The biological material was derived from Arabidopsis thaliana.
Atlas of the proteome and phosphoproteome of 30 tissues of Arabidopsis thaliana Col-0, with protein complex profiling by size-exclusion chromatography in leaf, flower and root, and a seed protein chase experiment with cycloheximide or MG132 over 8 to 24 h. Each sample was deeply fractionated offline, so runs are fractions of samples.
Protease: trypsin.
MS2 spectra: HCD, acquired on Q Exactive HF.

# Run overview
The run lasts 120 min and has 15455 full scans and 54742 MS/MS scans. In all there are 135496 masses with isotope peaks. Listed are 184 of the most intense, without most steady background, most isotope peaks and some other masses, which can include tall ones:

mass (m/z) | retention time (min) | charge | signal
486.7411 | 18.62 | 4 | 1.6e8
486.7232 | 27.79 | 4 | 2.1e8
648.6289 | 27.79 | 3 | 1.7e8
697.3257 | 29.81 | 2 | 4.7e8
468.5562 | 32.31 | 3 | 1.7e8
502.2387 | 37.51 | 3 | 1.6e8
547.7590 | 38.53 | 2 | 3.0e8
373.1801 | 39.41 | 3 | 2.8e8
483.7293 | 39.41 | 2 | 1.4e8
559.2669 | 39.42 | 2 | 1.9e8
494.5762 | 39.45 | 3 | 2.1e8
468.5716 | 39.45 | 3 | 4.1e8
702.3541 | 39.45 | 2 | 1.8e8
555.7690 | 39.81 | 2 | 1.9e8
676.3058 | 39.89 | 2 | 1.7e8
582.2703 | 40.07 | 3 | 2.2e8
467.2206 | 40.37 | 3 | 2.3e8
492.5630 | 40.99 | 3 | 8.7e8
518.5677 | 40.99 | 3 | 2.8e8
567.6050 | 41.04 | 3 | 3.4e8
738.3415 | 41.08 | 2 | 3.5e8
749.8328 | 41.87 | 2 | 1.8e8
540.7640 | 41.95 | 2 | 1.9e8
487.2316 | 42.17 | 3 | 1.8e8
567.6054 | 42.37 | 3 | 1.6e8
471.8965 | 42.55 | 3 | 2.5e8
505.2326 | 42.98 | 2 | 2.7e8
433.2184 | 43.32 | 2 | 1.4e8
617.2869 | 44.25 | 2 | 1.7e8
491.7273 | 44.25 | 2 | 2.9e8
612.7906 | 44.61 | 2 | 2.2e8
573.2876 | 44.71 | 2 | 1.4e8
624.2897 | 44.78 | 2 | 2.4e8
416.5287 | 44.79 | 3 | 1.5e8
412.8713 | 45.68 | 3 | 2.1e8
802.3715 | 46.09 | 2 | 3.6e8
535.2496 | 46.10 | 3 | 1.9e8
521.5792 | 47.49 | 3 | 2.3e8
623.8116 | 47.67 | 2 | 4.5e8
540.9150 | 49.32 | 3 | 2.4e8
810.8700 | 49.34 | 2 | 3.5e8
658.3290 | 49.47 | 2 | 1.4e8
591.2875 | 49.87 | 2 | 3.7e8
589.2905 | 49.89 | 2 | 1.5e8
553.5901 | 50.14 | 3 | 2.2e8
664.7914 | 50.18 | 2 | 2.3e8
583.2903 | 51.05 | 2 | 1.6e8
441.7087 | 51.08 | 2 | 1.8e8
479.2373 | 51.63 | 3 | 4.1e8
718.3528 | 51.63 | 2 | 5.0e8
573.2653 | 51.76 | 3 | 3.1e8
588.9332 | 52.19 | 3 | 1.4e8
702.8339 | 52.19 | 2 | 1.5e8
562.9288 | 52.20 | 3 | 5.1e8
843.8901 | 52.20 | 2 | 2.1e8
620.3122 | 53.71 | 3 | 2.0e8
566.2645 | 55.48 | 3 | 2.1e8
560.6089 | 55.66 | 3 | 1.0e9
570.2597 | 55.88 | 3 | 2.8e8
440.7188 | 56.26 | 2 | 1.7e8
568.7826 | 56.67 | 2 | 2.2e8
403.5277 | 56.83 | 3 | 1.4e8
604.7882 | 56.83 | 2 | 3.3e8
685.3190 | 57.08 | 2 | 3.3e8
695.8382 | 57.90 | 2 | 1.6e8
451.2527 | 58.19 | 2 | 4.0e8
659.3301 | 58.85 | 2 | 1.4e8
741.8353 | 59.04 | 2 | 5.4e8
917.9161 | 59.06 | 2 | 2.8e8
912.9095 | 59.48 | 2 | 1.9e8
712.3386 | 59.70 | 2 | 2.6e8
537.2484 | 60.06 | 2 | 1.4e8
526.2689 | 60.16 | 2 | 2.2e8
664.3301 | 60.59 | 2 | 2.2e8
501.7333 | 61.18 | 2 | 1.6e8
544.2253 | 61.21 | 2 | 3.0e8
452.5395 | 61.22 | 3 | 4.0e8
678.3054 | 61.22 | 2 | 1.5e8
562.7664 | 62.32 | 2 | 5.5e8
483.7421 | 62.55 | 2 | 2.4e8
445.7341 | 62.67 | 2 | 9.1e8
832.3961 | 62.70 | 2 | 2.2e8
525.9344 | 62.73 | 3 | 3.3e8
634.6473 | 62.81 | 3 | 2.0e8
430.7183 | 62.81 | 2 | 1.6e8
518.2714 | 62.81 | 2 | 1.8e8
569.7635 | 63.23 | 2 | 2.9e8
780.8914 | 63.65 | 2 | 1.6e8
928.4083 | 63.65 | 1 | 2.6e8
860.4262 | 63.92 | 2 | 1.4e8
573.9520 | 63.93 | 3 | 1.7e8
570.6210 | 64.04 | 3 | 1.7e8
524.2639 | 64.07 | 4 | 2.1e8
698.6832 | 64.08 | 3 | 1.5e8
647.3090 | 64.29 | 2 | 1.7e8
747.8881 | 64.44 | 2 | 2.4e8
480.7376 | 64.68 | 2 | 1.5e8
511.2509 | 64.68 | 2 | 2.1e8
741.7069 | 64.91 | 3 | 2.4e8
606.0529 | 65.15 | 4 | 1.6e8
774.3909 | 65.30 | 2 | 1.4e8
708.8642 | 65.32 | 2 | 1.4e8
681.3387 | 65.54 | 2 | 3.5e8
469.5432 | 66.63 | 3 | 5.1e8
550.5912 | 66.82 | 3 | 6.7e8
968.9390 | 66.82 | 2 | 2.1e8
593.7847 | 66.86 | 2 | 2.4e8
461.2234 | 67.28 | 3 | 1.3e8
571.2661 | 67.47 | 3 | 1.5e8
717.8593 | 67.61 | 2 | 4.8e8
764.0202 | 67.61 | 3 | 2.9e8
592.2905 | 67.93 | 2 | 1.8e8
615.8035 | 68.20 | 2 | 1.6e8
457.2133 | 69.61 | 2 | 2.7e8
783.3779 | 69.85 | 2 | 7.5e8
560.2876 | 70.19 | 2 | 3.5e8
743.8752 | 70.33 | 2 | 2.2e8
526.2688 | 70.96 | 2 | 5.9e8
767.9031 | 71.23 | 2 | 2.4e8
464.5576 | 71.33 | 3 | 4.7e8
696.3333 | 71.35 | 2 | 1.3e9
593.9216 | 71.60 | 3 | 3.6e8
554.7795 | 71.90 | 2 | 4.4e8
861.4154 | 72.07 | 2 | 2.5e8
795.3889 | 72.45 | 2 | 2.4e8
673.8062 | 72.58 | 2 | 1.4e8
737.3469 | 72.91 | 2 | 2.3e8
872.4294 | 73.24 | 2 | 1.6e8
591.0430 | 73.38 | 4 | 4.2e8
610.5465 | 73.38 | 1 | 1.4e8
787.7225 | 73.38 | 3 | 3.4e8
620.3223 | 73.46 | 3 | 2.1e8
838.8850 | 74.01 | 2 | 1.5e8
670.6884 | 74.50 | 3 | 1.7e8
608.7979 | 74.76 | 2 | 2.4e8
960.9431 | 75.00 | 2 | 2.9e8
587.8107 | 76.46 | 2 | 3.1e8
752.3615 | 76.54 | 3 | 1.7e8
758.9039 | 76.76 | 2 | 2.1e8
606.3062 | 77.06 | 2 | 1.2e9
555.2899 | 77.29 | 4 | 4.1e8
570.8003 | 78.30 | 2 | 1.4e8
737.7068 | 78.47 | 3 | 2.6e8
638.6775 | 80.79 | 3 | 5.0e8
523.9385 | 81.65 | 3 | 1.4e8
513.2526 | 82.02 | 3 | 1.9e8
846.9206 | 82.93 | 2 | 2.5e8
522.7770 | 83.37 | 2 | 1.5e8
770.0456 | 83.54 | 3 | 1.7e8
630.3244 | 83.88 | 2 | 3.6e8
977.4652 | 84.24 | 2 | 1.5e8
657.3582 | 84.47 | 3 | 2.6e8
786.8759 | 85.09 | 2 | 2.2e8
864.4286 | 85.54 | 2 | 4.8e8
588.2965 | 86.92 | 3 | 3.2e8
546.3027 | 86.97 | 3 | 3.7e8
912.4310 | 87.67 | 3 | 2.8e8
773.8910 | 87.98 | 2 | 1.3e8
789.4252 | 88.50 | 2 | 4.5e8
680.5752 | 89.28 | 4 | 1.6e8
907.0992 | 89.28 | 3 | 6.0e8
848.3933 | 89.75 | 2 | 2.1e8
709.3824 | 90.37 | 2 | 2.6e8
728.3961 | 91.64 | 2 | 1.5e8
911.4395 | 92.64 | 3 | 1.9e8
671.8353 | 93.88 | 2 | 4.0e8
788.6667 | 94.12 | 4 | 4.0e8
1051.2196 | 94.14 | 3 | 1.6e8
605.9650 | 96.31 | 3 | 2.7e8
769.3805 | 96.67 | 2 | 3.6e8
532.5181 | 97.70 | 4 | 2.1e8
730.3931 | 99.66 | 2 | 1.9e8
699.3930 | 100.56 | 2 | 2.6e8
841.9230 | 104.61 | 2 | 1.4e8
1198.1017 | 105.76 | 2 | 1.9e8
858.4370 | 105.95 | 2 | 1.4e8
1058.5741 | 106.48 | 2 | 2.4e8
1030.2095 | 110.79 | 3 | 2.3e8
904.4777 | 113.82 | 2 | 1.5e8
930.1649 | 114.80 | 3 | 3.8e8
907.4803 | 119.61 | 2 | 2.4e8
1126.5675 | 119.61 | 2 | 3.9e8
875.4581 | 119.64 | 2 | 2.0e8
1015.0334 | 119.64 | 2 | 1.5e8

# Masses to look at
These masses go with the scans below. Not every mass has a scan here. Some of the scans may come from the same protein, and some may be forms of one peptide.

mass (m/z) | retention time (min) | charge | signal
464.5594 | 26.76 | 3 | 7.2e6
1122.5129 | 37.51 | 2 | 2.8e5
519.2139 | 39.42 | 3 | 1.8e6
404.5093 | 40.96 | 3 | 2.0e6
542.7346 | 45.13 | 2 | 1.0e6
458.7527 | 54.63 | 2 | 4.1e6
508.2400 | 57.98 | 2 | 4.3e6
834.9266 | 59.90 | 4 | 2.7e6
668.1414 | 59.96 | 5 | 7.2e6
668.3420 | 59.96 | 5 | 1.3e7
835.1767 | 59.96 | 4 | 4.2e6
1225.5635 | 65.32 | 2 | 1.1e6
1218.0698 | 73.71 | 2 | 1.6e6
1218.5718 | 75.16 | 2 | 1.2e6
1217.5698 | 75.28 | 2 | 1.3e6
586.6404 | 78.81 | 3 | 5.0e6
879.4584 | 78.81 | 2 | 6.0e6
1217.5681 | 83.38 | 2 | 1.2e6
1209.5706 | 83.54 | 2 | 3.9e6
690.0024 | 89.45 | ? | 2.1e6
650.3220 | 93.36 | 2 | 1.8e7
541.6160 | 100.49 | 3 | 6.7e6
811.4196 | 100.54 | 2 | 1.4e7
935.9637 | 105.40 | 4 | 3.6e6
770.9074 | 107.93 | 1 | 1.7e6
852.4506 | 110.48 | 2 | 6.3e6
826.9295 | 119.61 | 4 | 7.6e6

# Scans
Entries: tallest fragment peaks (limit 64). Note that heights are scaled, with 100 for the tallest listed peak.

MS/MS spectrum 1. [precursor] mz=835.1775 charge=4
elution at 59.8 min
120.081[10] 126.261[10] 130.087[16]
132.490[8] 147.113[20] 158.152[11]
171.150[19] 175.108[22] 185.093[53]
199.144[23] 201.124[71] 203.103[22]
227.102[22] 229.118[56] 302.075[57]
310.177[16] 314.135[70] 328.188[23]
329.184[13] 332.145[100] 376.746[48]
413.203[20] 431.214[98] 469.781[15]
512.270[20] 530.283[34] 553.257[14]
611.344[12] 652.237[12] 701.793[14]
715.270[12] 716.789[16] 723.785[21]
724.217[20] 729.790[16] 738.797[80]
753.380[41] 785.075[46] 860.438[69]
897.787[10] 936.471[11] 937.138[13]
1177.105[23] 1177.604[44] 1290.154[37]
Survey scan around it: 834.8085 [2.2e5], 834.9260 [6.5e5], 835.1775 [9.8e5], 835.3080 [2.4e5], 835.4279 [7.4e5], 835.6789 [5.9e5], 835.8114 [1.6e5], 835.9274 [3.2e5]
Interpreted peaks:
376.746	y6^2
469.781	y8^2
1177.105	y21^2
785.075	y21^3
1290.154	y23^2
860.438	y23^3
936.471	y25^3
203.103	b2
332.145	b3
431.214	b4
530.283	b5
185.093	b2-H2O
314.135	b3-H2O
413.203	b4-H2O
512.270	b5-H2O
611.344	b6-H2O
175.108	a2
171.150	internal VV-CO
199.144	internal VV
201.124	internal VT
227.102	internal EP
229.118	internal EV
310.177	internal EVV-H2O
328.188	internal EVV
1177.604	y21^2 M+1
Proposed peptide: TTEVVVEPEPIEESKDDSVTVDADKPVRPR at M+1
Certainty: 90%

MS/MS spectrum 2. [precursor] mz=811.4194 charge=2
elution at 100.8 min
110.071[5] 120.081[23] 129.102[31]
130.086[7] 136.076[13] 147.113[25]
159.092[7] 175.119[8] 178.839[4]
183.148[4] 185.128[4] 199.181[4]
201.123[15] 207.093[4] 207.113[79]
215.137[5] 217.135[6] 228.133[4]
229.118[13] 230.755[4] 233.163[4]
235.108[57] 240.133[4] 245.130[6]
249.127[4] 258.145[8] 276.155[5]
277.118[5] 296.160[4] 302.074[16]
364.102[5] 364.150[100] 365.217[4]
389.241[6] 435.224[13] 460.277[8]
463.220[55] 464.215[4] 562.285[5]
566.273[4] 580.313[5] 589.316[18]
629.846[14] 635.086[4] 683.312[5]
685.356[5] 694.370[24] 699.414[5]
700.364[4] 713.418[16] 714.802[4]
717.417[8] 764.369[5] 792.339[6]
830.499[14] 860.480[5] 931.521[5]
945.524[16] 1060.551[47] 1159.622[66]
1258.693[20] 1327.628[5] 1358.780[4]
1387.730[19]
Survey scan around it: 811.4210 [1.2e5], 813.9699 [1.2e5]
Interpreted peaks:
147.113	y1
276.155	y2
389.241	y3
460.277	y4
589.316	y5
717.417	y6
830.499	y7
945.524	y8
1060.551	y9
1159.622	y10
580.313	y10^2
1258.693	y11
629.846	y11^2
1387.730	y12
694.370	y12^2
235.108	b2
364.150	b3
463.220	b4
562.285	b5
792.339	b7
129.102	y1-H2O
130.086	y1-NH3
258.145	y2-H2O
685.356	y12-H2O^2
207.113	a2
435.224	a4
185.128	internal AL
201.123	internal EV-CO
229.118	internal EV
277.118	internal FE
120.081	imm(F)
Proposed peptide: SFEVVDDIKEALEK
Certainty: 99%

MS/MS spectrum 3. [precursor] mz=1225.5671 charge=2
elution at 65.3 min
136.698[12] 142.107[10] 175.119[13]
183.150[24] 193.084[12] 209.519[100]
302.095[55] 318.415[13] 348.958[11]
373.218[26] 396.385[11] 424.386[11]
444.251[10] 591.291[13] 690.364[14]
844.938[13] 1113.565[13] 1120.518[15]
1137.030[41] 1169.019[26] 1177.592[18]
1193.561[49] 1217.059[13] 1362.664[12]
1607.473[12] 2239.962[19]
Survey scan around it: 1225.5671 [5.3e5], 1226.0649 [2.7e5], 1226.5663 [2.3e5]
Interpreted peaks:
175.119	y1
373.218	y3
444.251	y4
591.291	y5
690.364	y6
1177.592	y11
2239.962	y20
1120.518	y20^2
1169.019	y21^2
183.150	a2
1193.561	p-CH4SO^2
1217.059	p-NH3^2
Proposed peptide: LPPM[+15.9949]SEENETEGPYAVVM[+15.9949]APTR
Certainty: 90%

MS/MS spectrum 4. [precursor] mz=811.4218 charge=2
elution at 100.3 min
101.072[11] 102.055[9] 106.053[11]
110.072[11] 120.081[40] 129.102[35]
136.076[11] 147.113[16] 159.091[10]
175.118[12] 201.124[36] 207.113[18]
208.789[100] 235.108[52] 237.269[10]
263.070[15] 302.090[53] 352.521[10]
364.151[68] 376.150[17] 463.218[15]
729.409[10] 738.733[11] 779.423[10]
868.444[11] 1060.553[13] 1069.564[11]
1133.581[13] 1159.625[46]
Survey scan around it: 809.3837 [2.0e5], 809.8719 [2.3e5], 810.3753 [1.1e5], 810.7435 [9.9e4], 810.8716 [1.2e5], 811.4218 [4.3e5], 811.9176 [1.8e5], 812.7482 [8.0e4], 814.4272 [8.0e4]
Same precursor as scan 2. The peaks in common include that scan's b2, b3, b4, y1, y9 and y10.
Interpreted peaks:
147.113	y1
1060.553	y9
1159.625	y10
235.108	b2
364.151	b3
463.218	b4
129.102	y1-H2O
207.113	a2
102.055	imm(E)
120.081	imm(F)
Proposed peptide: SFEVVDDIKEALEK
Certainty: 90%

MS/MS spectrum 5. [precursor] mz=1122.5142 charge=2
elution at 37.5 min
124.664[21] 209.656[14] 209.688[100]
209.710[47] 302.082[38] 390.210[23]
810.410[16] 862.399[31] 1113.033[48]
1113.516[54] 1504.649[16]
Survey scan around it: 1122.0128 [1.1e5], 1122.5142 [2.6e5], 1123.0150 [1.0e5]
Interpreted peaks:
390.210	y3
862.399	y8
810.410	b7
1113.516	p-NH3^2
Proposed peptide: EQLGRPEPETEDVSNGDTNR at M+1
Certainty: 60%

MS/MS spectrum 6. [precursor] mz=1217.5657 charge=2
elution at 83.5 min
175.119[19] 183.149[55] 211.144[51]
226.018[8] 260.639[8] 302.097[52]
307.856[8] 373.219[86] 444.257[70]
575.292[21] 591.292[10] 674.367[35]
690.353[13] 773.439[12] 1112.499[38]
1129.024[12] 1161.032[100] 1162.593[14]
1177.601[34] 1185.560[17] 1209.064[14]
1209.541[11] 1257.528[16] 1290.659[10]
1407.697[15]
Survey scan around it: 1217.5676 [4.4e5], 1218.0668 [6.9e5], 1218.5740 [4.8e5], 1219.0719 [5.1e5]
Against scan 3, this peptide measures about 16.00 Da lighter. Shared peaks include scan 3's y1, y3, y4, y5 and y11. Shifted by that mass, divided by the ion's charge: that scan's y20^2 to 1112.499, y21^2 to 1161.032.
Interpreted peaks:
175.119	y1
373.219	y3
444.257	y4
591.292	y5
1177.601	y11
1407.697	y13
1112.499	y20^2
1161.032	y21^2
211.144	b2
1257.528	b11
1129.024	y21-CH4SO^2
183.149	a2
1185.560	p-CH4SO^2
1209.064	p-NH3^2
Proposed peptide: LPPMSEENETEGPYAVVM[+15.9949]APTR
Certainty: 85%

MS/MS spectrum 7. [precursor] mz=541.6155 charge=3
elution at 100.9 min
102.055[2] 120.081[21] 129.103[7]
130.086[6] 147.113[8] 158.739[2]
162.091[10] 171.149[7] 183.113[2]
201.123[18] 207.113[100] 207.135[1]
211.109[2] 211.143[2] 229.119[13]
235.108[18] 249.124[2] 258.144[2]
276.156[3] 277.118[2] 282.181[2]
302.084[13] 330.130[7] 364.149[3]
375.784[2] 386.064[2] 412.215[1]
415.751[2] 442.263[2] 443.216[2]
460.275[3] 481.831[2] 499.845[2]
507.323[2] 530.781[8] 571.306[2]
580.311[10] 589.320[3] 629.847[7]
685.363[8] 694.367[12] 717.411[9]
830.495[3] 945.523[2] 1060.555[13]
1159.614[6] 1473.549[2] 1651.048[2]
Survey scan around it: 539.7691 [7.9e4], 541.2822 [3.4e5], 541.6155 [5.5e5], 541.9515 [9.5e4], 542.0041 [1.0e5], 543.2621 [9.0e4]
Interpreted peaks:
147.113	y1
276.156	y2
460.275	y4
589.320	y5
717.411	y6
830.495	y7
415.751	y7^2
945.523	y8
1060.555	y9
530.781	y9^2
1159.614	y10
580.311	y10^2
629.847	y11^2
694.367	y12^2
235.108	b2
364.149	b3
129.103	y1-H2O
130.086	y1-NH3
258.144	y2-H2O
442.263	y4-H2O
571.306	y5-H2O
685.363	y12-H2O^2
207.113	a2
201.123	internal EV-CO
211.109	internal EV-H2O
229.119	internal EV
249.124	internal FE-CO
277.118	internal FE
330.130	internal VDD
102.055	imm(E)
120.081	imm(F)
Proposed peptide: SFEVVDDIKEALEK at M+1
Certainty: 99%

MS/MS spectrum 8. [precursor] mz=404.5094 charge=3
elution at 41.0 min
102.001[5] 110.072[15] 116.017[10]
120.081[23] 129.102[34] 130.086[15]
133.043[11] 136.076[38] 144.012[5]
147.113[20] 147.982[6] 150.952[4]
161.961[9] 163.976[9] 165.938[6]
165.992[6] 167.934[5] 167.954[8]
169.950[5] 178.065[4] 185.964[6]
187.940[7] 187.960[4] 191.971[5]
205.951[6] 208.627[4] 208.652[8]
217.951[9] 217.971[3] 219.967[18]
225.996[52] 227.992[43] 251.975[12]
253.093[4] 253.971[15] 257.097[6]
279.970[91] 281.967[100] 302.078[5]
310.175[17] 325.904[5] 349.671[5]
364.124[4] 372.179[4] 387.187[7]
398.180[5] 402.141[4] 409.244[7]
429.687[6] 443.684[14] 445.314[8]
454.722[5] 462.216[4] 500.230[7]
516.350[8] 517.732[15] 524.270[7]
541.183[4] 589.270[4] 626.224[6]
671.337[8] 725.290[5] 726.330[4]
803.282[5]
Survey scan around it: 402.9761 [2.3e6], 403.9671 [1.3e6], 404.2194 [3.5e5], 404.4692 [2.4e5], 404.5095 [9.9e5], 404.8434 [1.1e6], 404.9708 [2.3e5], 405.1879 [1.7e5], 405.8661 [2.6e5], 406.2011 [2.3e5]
Interpreted peaks:
147.113	y1
310.175	y2
409.244	y3
524.270	y4
671.337	y5
462.216	y7^2
541.183	b4
803.282	b6
402.141	b6^2
129.102	y1-H2O
130.086	y1-NH3
517.732	y8-NH3^2
133.043	a1
110.072	imm(H)
120.081	imm(F)
136.076	imm(Y)
Proposed peptide: C[+57.0215]QDHFDVYK
Certainty: 99%

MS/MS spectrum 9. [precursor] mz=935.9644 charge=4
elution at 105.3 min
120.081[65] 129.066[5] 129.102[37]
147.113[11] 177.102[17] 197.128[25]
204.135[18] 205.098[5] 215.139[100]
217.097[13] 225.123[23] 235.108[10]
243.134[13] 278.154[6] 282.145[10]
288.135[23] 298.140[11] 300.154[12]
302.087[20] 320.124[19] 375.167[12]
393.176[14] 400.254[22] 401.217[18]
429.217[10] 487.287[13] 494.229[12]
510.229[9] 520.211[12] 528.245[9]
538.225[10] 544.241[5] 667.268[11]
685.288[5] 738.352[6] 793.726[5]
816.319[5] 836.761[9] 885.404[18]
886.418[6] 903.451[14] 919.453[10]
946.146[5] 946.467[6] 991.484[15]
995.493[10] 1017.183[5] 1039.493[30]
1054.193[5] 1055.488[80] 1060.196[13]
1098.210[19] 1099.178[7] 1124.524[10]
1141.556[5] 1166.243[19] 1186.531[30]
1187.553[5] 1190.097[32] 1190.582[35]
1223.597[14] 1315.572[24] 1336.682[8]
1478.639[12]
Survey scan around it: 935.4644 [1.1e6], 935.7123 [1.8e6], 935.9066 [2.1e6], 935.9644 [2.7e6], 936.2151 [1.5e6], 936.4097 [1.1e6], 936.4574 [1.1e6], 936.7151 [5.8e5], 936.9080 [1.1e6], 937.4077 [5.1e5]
Interpreted peaks:
147.113	y1
204.135	y2
400.254	y4
487.287	y5
995.493	y9
1124.524	y10
1223.597	y11
1336.682	y12
919.453	y17^2
1141.556	y21^2
1190.097	y22^2
793.726	y22^3
946.146	y26^3
1017.183	y28^3
1098.210	y30^3
1166.243	y32^3
243.134	b2
300.154	b3
129.102	y1-H2O
225.123	b2-H2O
282.145	b3-H2O
429.217	b4-H2O
544.241	b5-H2O
885.404	b8-H2O
886.418	b16-NH3^2
215.139	a2
177.102	internal GF-CO
197.128	internal PV
205.098	internal GF
298.140	internal PEA
320.124	internal GFD
120.081	imm(F)
Proposed peptide: EIGFDQNVESLKPEAMLSSAQQIVENQEHSPVGK at M+2
Certainty: 90%

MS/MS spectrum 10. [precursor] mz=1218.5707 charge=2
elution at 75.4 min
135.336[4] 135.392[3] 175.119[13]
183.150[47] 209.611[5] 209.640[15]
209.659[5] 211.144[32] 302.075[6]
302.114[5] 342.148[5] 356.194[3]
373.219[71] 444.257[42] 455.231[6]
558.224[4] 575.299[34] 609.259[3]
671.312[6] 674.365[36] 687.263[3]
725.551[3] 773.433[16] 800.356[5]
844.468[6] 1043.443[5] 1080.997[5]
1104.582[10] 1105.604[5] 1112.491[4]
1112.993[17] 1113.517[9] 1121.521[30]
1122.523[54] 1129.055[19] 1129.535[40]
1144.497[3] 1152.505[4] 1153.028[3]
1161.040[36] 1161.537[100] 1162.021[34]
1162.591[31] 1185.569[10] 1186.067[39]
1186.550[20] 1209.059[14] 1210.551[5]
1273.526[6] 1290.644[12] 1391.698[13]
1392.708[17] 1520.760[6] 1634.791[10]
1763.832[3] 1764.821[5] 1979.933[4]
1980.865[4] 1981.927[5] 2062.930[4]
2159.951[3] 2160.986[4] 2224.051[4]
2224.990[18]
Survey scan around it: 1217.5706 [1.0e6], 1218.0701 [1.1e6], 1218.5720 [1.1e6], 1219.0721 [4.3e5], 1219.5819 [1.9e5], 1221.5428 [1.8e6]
Interpreted peaks:
175.119	y1
373.219	y3
444.257	y4
575.299	y5
674.365	y6
773.433	y7
844.468	y8
1104.582	y10
1290.644	y12
1391.698	y13
1520.760	y14
1634.791	y15
1763.832	y16
1979.933	y18
1112.491	y20^2
1161.040	y21^2
211.144	b2
455.231	b4
671.312	b6
800.356	b7
1043.443	b9
1144.497	b10
1273.526	b11
356.194	y3-NH3
2062.930	y19-CH4SO
1152.505	y21-NH3^2
183.150	a2
1185.569	p-CH4SO^2
1209.059	p-NH3^2
342.148	internal PPM[+15.9949]
558.224	internal PPM[+15.9949]SE
687.263	internal PPM[+15.9949]SEE
1112.993	y20^2 M+1
1161.537	y21^2 M+1
1186.067	p-CH4SO^2 M+1
1392.708	y13 M+1
1764.821	y16 M+1
Proposed peptide: LPPM[+15.9949]SEENETEGPYAVVMAPTR at M+2
Certainty: 99%

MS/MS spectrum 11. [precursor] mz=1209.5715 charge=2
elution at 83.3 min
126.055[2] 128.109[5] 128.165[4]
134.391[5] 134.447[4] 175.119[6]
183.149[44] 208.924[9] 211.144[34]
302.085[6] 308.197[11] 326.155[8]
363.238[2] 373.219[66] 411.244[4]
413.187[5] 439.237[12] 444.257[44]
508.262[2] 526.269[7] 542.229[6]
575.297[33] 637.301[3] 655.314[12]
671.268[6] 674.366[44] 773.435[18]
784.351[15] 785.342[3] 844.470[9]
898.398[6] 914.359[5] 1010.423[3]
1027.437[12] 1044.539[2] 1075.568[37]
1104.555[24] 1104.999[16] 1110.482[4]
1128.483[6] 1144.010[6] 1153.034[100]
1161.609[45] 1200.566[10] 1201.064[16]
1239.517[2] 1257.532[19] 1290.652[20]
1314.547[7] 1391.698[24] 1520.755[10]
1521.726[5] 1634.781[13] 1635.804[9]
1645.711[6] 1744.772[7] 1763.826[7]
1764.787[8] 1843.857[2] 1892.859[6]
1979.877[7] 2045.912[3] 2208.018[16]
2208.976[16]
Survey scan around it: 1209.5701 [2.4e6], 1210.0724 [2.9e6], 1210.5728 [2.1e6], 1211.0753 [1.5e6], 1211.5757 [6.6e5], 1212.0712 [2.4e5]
Relative to scan 6, the neutral mass is about 15.99 Da lighter. Shared peaks include scan 6's b2, b11, y1, y3 and y4. Shifted by that mass, divided by the ion's charge: that scan's y5 to 575.297, y11 to 1161.609, y13 to 1391.698, y21^2 to 1153.034.
Interpreted peaks:
175.119	y1
373.219	y3
444.257	y4
575.297	y5
674.366	y6
773.435	y7
844.470	y8
1161.609	y11
1290.652	y12
1391.698	y13
1520.755	y14
1634.781	y15
1763.826	y16
1892.859	y17
1153.034	y21^2
211.144	b2
308.197	b3
439.237	b4
526.269	b5
655.314	b6
784.351	b7
898.398	b8
1027.437	b9
1128.483	b10
1257.532	b11
1314.547	b12
1645.711	b15
1744.772	b16
1843.857	b17
2045.912	b19
508.262	b5-H2O
637.301	b6-H2O
1010.423	b9-NH3
1110.482	b10-H2O
1239.517	b11-H2O
183.149	a2
411.244	a4
1200.566	p-H2O^2
1201.064	p-NH3^2
326.155	internal PPM
413.187	internal PPMS
542.229	internal PPMSE
671.268	internal PPMSEE
Proposed peptide: LPPMSEENETEGPYAVVMAPTR
Certainty: 99%

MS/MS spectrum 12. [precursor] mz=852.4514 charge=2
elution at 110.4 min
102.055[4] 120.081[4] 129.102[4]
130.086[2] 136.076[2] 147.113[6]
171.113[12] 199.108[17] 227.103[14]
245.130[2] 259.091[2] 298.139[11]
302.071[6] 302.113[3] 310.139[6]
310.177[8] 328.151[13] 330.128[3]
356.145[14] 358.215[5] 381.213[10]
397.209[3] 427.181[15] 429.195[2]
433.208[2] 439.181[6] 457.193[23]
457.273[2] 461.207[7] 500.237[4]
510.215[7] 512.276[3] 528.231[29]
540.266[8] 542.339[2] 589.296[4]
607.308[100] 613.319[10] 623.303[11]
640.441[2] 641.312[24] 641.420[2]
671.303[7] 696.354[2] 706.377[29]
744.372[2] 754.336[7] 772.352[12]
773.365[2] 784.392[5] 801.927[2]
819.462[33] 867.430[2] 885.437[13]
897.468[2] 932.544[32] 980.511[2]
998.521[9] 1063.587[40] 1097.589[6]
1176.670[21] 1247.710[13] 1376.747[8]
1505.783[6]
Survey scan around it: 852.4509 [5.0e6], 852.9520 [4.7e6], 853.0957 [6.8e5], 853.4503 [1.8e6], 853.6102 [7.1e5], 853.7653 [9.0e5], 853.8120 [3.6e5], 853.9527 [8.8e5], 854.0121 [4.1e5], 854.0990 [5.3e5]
Interpreted peaks:
147.113	y1
310.177	y2
381.213	y3
607.308	y5
706.377	y6
819.462	y7
932.544	y8
1063.587	y9
1176.670	y10
1247.710	y11
1376.747	y12
1505.783	y13
801.927	y14^2
199.108	b2
328.151	b3
457.193	b4
528.231	b5
641.312	b6
772.352	b7
885.437	b8
998.521	b9
1097.589	b10
129.102	y1-H2O
130.086	y1-NH3
589.296	y5-H2O
310.139	b3-H2O
439.181	b4-H2O
510.215	b5-H2O
623.303	b6-H2O
867.430	b8-H2O
980.511	b9-H2O
171.113	a2
429.195	a4
500.237	a5
613.319	a6
227.103	internal PE
245.130	internal LM
259.091	internal EE
298.139	internal PEA
330.128	internal EEA
356.145	internal PEE
358.215	internal LMI
397.209	internal VPEA
427.181	internal PEEA
461.207	internal PEAY
540.266	internal PEEAL
671.303	internal PEEALM
102.055	imm(E)
136.076	imm(Y)
Proposed peptide: TPEEALMILVPEAYK
Certainty: 99%

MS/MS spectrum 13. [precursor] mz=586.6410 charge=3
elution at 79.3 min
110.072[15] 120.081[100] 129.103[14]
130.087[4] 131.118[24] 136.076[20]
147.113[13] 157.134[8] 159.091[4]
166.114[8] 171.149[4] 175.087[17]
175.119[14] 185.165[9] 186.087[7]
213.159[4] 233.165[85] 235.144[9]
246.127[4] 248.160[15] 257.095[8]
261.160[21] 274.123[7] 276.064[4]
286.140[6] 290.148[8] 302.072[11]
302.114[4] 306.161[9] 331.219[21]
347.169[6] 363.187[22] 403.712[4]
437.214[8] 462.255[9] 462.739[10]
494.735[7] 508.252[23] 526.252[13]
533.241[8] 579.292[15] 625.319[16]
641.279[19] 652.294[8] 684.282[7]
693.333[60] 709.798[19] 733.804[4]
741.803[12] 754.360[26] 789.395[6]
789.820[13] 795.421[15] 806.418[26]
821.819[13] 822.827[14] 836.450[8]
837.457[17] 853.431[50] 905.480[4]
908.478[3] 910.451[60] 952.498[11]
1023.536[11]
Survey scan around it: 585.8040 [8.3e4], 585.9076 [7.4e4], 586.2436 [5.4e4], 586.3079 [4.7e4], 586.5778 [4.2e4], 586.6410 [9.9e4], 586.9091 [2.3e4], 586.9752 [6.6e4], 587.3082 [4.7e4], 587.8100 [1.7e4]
Interpreted peaks:
147.113	y1
248.160	y2
363.187	y3
526.252	y4
641.279	y5
754.360	y6
853.431	y7
952.498	y8
437.214	b4
508.252	b5
579.292	b6
290.148	b6^2
693.333	b7
347.169	b7^2
806.418	b8
403.712	b8^2
905.480	b9
129.103	y1-H2O
130.087	y1-NH3
789.395	b8-NH3
110.072	imm(H)
136.076	imm(Y)
Proposed peptide: HADIAANLVVIDYDTK
Certainty: 99%

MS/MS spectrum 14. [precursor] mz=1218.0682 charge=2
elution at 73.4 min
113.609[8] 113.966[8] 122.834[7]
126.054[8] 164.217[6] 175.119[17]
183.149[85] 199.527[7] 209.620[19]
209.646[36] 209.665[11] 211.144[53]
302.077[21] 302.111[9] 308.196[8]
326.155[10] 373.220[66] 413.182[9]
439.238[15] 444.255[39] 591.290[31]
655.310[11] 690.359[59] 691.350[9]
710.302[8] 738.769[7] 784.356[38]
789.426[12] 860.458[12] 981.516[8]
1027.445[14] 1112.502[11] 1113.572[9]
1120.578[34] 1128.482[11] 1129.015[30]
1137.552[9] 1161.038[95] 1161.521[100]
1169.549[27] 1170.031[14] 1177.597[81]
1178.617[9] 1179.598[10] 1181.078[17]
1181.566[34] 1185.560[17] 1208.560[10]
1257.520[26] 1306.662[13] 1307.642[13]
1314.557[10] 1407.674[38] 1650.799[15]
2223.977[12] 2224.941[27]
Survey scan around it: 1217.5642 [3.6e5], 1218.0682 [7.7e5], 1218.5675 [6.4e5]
Interpreted peaks:
175.119	y1
373.220	y3
444.255	y4
591.290	y5
690.359	y6
789.426	y7
860.458	y8
1120.578	y10
1177.597	y11
1306.662	y12
1407.674	y13
1650.799	y15
2223.977	y20
1112.502	y20^2
1161.038	y21^2
211.144	b2
308.196	b3
439.238	b4
655.310	b6
784.356	b7
1027.445	b9
1128.482	b10
1257.520	b11
1314.557	b12
183.149	a2
1185.560	p-CH4SO^2
1208.560	p-H2O^2
326.155	internal PPM
413.182	internal PPMS
Proposed peptide: LPPMSEENETEGPYAVVM[+15.9949]APTR at M+1
Certainty: 99%

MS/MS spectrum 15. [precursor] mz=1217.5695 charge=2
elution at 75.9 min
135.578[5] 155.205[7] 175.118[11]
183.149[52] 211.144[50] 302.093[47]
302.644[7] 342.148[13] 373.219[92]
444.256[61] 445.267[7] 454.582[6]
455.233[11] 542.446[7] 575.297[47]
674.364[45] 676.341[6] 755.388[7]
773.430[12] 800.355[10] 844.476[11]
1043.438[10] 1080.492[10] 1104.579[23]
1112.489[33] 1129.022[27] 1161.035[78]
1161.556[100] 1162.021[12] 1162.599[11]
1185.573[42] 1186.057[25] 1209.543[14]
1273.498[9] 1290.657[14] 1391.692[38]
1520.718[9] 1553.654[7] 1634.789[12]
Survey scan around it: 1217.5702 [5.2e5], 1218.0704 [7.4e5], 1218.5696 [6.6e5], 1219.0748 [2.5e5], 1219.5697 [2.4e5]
Same precursor as scan 6, but 8 min earlier. A modification may sit on another residue here, which would move the fragments between the two sites. Recurring here: that scan's b2, y1, y3, y4, y20^2 and y21^2.
Interpreted peaks:
175.118	y1
373.219	y3
444.256	y4
575.297	y5
674.364	y6
773.430	y7
844.476	y8
1104.579	y10
1290.657	y12
1391.692	y13
1520.718	y14
1634.789	y15
1112.489	y20^2
1161.035	y21^2
211.144	b2
455.233	b4
800.355	b7
1043.438	b9
1080.492	y20-CH4SO^2
1129.022	y21-CH4SO^2
183.149	a2
1185.573	p-CH4SO^2
342.148	internal PPM[+15.9949]
Proposed peptide: LPPM[+15.9949]SEENETEGPYAVVMAPTR
Certainty: 99%

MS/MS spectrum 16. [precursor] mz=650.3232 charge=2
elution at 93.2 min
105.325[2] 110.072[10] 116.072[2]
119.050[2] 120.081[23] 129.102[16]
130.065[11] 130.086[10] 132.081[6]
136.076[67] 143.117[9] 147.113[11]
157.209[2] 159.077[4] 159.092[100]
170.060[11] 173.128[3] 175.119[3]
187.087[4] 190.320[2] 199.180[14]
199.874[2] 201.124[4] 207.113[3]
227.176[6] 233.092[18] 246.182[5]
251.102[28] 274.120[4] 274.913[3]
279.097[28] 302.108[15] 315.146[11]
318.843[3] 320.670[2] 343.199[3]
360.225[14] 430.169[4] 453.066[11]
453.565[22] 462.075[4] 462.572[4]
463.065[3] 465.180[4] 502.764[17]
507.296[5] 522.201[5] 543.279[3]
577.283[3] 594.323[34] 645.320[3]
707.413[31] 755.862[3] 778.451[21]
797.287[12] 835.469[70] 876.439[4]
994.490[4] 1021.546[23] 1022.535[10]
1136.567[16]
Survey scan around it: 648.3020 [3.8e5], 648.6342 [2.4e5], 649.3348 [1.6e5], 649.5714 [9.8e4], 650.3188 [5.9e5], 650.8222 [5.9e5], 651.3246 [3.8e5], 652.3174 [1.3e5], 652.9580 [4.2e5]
Interpreted peaks:
147.113	y1
246.182	y2
360.225	y3
507.296	y4
594.323	y5
707.413	y6
778.451	y7
835.469	y8
1021.546	y9
1136.567	y10
279.097	b2
465.180	b3
522.201	b4
129.102	y1-H2O
130.086	y1-NH3
343.199	y3-NH3
502.764	y9-NH3^2
251.102	a2
173.128	internal LS-CO
201.124	internal LS
315.146	internal WGA
120.081	imm(F)
136.076	imm(Y)
159.092	imm(W)
Proposed peptide: YDWGALSFNVK
Certainty: 99%

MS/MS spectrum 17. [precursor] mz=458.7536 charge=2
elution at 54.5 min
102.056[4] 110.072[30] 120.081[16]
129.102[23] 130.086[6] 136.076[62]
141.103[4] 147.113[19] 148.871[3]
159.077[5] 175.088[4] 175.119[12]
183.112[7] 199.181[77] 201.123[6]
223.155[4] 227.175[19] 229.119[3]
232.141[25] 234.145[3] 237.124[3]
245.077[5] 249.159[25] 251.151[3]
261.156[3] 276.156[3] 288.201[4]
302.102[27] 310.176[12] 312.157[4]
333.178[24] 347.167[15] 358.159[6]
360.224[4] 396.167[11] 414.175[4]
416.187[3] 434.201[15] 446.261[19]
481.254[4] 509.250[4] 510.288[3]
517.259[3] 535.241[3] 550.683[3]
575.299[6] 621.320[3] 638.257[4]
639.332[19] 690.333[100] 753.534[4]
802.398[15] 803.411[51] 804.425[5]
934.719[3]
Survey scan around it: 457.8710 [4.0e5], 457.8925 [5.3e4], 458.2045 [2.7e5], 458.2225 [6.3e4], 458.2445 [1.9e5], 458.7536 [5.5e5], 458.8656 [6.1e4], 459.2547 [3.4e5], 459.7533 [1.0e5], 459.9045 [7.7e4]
Interpreted peaks:
147.113	y1
276.156	y2
333.178	y3
446.261	y4
575.299	y5
690.333	y6
803.411	y7
227.175	b2
129.102	y1-H2O
130.086	y1-NH3
199.181	a2
201.123	internal LD-CO
229.119	internal LD
245.077	internal DE
358.159	internal LDE
102.056	imm(E)
Proposed peptide: LLDELGEK
Certainty: 99%

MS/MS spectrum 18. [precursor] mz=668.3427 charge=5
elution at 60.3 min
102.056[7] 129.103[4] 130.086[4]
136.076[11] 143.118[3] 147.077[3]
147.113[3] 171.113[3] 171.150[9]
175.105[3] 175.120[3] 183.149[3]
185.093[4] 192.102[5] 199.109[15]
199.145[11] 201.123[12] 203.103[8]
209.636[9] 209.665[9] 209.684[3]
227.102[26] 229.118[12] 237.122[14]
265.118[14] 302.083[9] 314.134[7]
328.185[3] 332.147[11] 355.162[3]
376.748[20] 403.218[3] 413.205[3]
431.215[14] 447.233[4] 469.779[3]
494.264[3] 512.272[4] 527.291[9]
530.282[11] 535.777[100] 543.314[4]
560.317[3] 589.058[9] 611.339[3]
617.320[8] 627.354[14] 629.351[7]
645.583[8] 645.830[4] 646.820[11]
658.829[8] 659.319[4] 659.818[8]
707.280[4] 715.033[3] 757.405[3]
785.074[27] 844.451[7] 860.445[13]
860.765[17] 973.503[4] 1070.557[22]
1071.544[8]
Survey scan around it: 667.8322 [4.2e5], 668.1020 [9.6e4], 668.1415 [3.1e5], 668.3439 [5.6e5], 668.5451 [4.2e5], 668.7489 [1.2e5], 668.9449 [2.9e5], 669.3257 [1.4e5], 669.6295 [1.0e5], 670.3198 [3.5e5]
Interpreted peaks:
175.120	y1
376.748	y6^2
469.779	y8^2
527.291	y9^2
627.354	y11^2
715.033	y19^3
785.074	y21^3
860.445	y23^3
203.103	b2
332.147	b3
431.215	b4
530.282	b5
629.351	b6
185.093	b2-H2O
314.134	b3-H2O
413.205	b4-H2O
512.272	b5-H2O
611.339	b6-H2O
175.105	a2
403.218	a4
328.185	internal EVV
102.056	imm(E)
Proposed peptide: TTEVVVEPEPIEESKDDSVTVDADKPVRPR at M+1
Certainty: 90%

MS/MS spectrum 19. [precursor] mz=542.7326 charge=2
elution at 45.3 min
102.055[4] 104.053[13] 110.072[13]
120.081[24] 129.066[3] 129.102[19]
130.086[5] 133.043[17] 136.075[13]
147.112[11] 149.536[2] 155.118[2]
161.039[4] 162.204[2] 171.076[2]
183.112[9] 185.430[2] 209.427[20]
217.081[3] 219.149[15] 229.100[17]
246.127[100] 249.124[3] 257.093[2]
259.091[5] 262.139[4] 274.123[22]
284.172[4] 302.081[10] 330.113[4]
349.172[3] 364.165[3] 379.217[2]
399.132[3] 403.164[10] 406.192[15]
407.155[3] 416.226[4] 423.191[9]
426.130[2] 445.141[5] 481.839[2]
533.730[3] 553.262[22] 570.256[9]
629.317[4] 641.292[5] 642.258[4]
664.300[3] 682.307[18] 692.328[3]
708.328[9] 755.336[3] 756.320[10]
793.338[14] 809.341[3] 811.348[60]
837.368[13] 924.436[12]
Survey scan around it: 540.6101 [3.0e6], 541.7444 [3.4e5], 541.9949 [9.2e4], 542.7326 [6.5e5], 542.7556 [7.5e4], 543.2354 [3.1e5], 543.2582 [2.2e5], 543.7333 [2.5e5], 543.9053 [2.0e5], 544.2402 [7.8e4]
Interpreted peaks:
147.112	y1
262.139	y2
349.172	y3
406.192	y4
553.262	y5
682.307	y6
811.348	y7
924.436	y8
274.123	b2
403.164	b3
129.102	y1-H2O
130.086	y1-NH3
664.300	y6-H2O
793.338	y7-H2O
133.043	a1
246.127	a2
533.730	p-H2O^2
259.091	internal EE
407.155	internal FGSD
102.055	imm(E)
120.081	imm(F)
Proposed peptide: C[+57.0215]LEEFGSDK
Certainty: 99%

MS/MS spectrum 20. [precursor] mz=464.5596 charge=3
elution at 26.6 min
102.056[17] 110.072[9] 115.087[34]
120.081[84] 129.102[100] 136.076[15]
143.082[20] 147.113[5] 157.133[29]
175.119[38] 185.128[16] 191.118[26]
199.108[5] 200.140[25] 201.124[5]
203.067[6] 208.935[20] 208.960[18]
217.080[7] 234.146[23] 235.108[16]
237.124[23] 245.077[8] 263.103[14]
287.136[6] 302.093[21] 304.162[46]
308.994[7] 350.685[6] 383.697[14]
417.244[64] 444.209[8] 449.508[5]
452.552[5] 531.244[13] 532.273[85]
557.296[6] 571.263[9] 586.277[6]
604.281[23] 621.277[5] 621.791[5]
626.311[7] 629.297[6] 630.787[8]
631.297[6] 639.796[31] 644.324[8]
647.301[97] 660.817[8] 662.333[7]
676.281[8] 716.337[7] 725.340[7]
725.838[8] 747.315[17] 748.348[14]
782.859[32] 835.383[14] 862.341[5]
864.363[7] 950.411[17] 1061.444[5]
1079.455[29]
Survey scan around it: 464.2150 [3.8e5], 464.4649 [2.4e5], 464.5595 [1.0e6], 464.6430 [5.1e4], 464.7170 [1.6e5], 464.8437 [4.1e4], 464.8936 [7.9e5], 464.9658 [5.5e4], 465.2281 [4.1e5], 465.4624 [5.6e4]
Interpreted peaks:
175.119	y1
304.162	y2
417.244	y3
532.273	y4
647.301	y5
748.348	y6
835.383	y7
950.411	y8
1079.455	y9
604.281	y10^2
639.796	y11^2
185.128	b2
557.296	b5
644.324	b6
287.136	y2-NH3
629.297	y5-H2O
1061.444	y9-H2O
630.787	y11-H2O^2
626.311	b6-H2O
157.133	a2
200.140	internal AK
203.067	internal DS
217.080	internal TD
245.077	internal ED
444.209	internal AKED
102.056	imm(E)
Proposed peptide: IAKEDSTDDIER
Certainty: 99%

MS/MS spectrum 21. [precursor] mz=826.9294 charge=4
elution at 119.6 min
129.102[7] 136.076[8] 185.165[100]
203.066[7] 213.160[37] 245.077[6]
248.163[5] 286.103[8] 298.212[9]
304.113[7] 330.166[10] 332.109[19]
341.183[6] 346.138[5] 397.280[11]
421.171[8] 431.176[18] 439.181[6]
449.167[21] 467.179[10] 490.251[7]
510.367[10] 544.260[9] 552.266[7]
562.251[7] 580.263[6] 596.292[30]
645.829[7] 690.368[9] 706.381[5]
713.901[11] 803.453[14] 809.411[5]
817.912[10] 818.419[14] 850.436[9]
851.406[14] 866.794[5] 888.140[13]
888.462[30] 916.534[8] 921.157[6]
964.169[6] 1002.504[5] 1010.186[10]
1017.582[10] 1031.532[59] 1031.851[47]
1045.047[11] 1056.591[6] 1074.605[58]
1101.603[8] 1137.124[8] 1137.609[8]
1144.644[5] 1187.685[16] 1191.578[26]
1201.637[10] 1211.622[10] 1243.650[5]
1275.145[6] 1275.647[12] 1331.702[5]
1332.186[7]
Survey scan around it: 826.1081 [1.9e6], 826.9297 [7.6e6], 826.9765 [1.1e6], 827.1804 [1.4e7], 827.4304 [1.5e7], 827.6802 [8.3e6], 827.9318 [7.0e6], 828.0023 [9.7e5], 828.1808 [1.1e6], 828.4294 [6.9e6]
Interpreted peaks:
851.406	y8
490.251	y9^2
1191.578	y11
596.292	y11^2
645.829	y12^2
888.462	y16^2
1045.047	y19^2
1101.603	y20^2
1137.124	y21^2
1201.637	y22^2
1275.145	y23^2
850.436	y23^3
1331.702	y24^2
888.140	y24^3
921.157	y25^3
964.169	y26^3
1002.504	y27^3
1031.532	y28^3
213.160	b2
544.260	b5
185.165	a2
203.066	internal SD
245.077	internal DE
332.109	internal SDE
341.183	internal PDK
431.176	internal SDEV
136.076	imm(Y)
1275.647	y23^2 M+1
Proposed peptide: VISDEVLM[+15.9949]EAISLLKDEIVPDKGTSNPGYR
Certainty: 99%

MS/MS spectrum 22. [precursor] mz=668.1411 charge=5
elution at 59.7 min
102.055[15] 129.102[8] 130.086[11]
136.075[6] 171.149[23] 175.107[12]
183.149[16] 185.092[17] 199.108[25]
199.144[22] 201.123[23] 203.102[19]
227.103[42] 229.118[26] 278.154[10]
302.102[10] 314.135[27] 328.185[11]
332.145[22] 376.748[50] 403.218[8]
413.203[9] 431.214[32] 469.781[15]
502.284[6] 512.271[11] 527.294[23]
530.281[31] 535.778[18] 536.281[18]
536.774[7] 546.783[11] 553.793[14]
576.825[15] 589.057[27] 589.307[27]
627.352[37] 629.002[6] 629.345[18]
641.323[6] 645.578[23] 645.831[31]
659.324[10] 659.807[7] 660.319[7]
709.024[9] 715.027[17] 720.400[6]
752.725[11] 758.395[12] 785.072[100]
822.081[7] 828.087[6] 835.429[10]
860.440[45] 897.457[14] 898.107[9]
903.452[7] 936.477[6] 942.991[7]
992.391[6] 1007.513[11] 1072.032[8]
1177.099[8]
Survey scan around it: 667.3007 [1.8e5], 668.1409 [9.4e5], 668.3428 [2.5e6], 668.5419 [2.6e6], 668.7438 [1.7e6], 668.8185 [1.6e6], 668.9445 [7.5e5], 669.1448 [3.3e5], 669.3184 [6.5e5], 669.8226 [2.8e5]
Interpreted peaks:
376.748	y6^2
469.781	y8^2
527.294	y9^2
576.825	y10^2
627.352	y11^2
720.400	y13^2
835.429	y15^2
942.991	y17^2
629.002	y17^3
1007.513	y18^2
1072.032	y19^2
715.027	y19^3
752.725	y20^3
1177.099	y21^2
785.072	y21^3
828.087	y22^3
860.440	y23^3
903.452	y24^3
936.477	y25^3
203.102	b2
332.145	b3
431.214	b4
530.281	b5
629.345	b6
758.395	b7
185.092	b2-H2O
314.135	b3-H2O
413.203	b4-H2O
512.271	b5-H2O
175.107	a2
403.218	a4
502.284	a5
171.149	internal VV-CO
199.108	internal EP-CO
199.144	internal VV
201.123	internal VT
227.103	internal EP
229.118	internal EV
328.185	internal EVV
102.055	imm(E)
Proposed peptide: TTEVVVEPEPIEESKDDSVTVDADKPVRPR
Certainty: 99%

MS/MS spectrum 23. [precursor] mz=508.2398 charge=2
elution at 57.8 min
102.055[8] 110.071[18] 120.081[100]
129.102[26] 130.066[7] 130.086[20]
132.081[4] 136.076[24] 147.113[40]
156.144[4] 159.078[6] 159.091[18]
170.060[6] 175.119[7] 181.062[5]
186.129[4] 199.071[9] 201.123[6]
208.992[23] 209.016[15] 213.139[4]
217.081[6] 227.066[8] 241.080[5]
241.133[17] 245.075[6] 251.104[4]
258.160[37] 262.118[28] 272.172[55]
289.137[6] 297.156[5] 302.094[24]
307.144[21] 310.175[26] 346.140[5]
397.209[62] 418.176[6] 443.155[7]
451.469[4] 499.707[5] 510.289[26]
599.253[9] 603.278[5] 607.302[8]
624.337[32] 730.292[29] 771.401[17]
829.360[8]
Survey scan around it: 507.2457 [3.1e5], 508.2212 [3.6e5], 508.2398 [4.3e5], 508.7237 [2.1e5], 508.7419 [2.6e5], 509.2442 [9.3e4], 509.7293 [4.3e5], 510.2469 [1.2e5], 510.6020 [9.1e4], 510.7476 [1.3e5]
Interpreted peaks:
147.113	y1
310.175	y2
397.209	y3
510.289	y4
624.337	y5
771.401	y6
245.075	b2
129.102	y1-H2O
130.086	y1-NH3
607.302	y5-NH3
227.066	b2-H2O
102.055	a1
217.081	a2
201.123	internal IS
251.104	internal SY
262.118	internal FN
120.081	imm(F)
136.076	imm(Y)
Proposed peptide: EDFNISYK
Certainty: 99%

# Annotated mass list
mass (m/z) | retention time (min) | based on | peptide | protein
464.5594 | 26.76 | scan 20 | IAKEDSTDDIER | GLU1
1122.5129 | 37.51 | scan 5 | EQLGRPEPETEDVSNGDTNR at M+1 (uncertain) | RH21, if the peptide is right
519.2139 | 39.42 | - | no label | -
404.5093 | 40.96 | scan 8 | C[+57.0215]QDHFDVYK | Cox19 family protein (CHCH motif) (A8MQS6)
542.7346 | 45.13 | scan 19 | C[+57.0215]LEEFGSDK | Cox19 family protein (CHCH motif) (A8MQS6)
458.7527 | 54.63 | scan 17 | LLDELGEK | RH21
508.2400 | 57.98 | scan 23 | EDFNISYK | RH21
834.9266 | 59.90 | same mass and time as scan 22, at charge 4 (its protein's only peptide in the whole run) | TTEVVVEPEPIEESKDDSVTVDADKPVRPR | hypothetical protein (A0A7G2FCA0) (rests on one peptide)
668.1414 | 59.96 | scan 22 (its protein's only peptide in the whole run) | TTEVVVEPEPIEESKDDSVTVDADKPVRPR | hypothetical protein (A0A7G2FCA0) (rests on one peptide)
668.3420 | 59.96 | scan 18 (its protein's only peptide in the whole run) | TTEVVVEPEPIEESKDDSVTVDADKPVRPR at M+1 | hypothetical protein (A0A7G2FCA0) (rests on one peptide)
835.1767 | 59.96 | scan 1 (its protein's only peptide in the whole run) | TTEVVVEPEPIEESKDDSVTVDADKPVRPR at M+1 | hypothetical protein (A0A7G2FCA0) (rests on one peptide)
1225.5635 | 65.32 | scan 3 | LPPM[+15.9949]SEENETEGPYAVVM[+15.9949]APTR | RH21
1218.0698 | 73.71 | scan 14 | LPPMSEENETEGPYAVVM[+15.9949]APTR at M+1 | RH21
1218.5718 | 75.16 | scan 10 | LPPM[+15.9949]SEENETEGPYAVVMAPTR at M+2 | RH21
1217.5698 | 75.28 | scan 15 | LPPM[+15.9949]SEENETEGPYAVVMAPTR | RH21
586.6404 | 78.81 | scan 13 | HADIAANLVVIDYDTK | AAO1
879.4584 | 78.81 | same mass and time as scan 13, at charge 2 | HADIAANLVVIDYDTK | AAO1
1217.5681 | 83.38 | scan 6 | LPPMSEENETEGPYAVVM[+15.9949]APTR | RH21
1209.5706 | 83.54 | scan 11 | LPPMSEENETEGPYAVVMAPTR | RH21
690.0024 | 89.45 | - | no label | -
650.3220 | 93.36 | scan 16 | YDWGALSFNVK | AAO1
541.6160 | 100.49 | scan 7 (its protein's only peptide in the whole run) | SFEVVDDIKEALEK at M+1 | PER17 (rests on one peptide)
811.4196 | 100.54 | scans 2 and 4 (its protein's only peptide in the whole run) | SFEVVDDIKEALEK | PER17 (rests on one peptide)
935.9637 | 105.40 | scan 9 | EIGFDQNVESLKPEAMLSSAQQIVENQEHSPVGK at M+2 | AAO1
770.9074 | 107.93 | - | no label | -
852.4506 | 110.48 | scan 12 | TPEEALMILVPEAYK | GLU1
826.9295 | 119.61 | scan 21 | VISDEVLM[+15.9949]EAISLLKDEIVPDKGTSNPGYR | AAO1

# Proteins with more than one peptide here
- Scans 3, 6, 10, 11, 14, 15, 17 and 23: 3 peptides of DEAD-box ATP-dependent RNA helicase 21 (RH21, P93008). These scans cover residues 297-304, 378-399 and 570-577 of its 733 residues. Scan 5 may belong here too.
- Scans 8 and 19: 2 peptides of Cox19 family protein (CHCH motif) (At1g02160, A8MQS6). These scans cover residues 31-39 and 42-50 of its 91 residues.
- Scans 9, 13, 16 and 21: 4 peptides of Indole-3-acetaldehyde oxidase (AAO1, Q7G193). These scans cover residues 504-533, 566-599, 705-720 and 922-932 of its 1368 residues.
- Scans 12 and 20: 2 peptides of Ferredoxin-dependent glutamate synthase 1, chloroplastic/mitochondrial (GLU1, Q9ZNZ7). These scans cover residues 240-251 and 396-410 of its 1622 residues.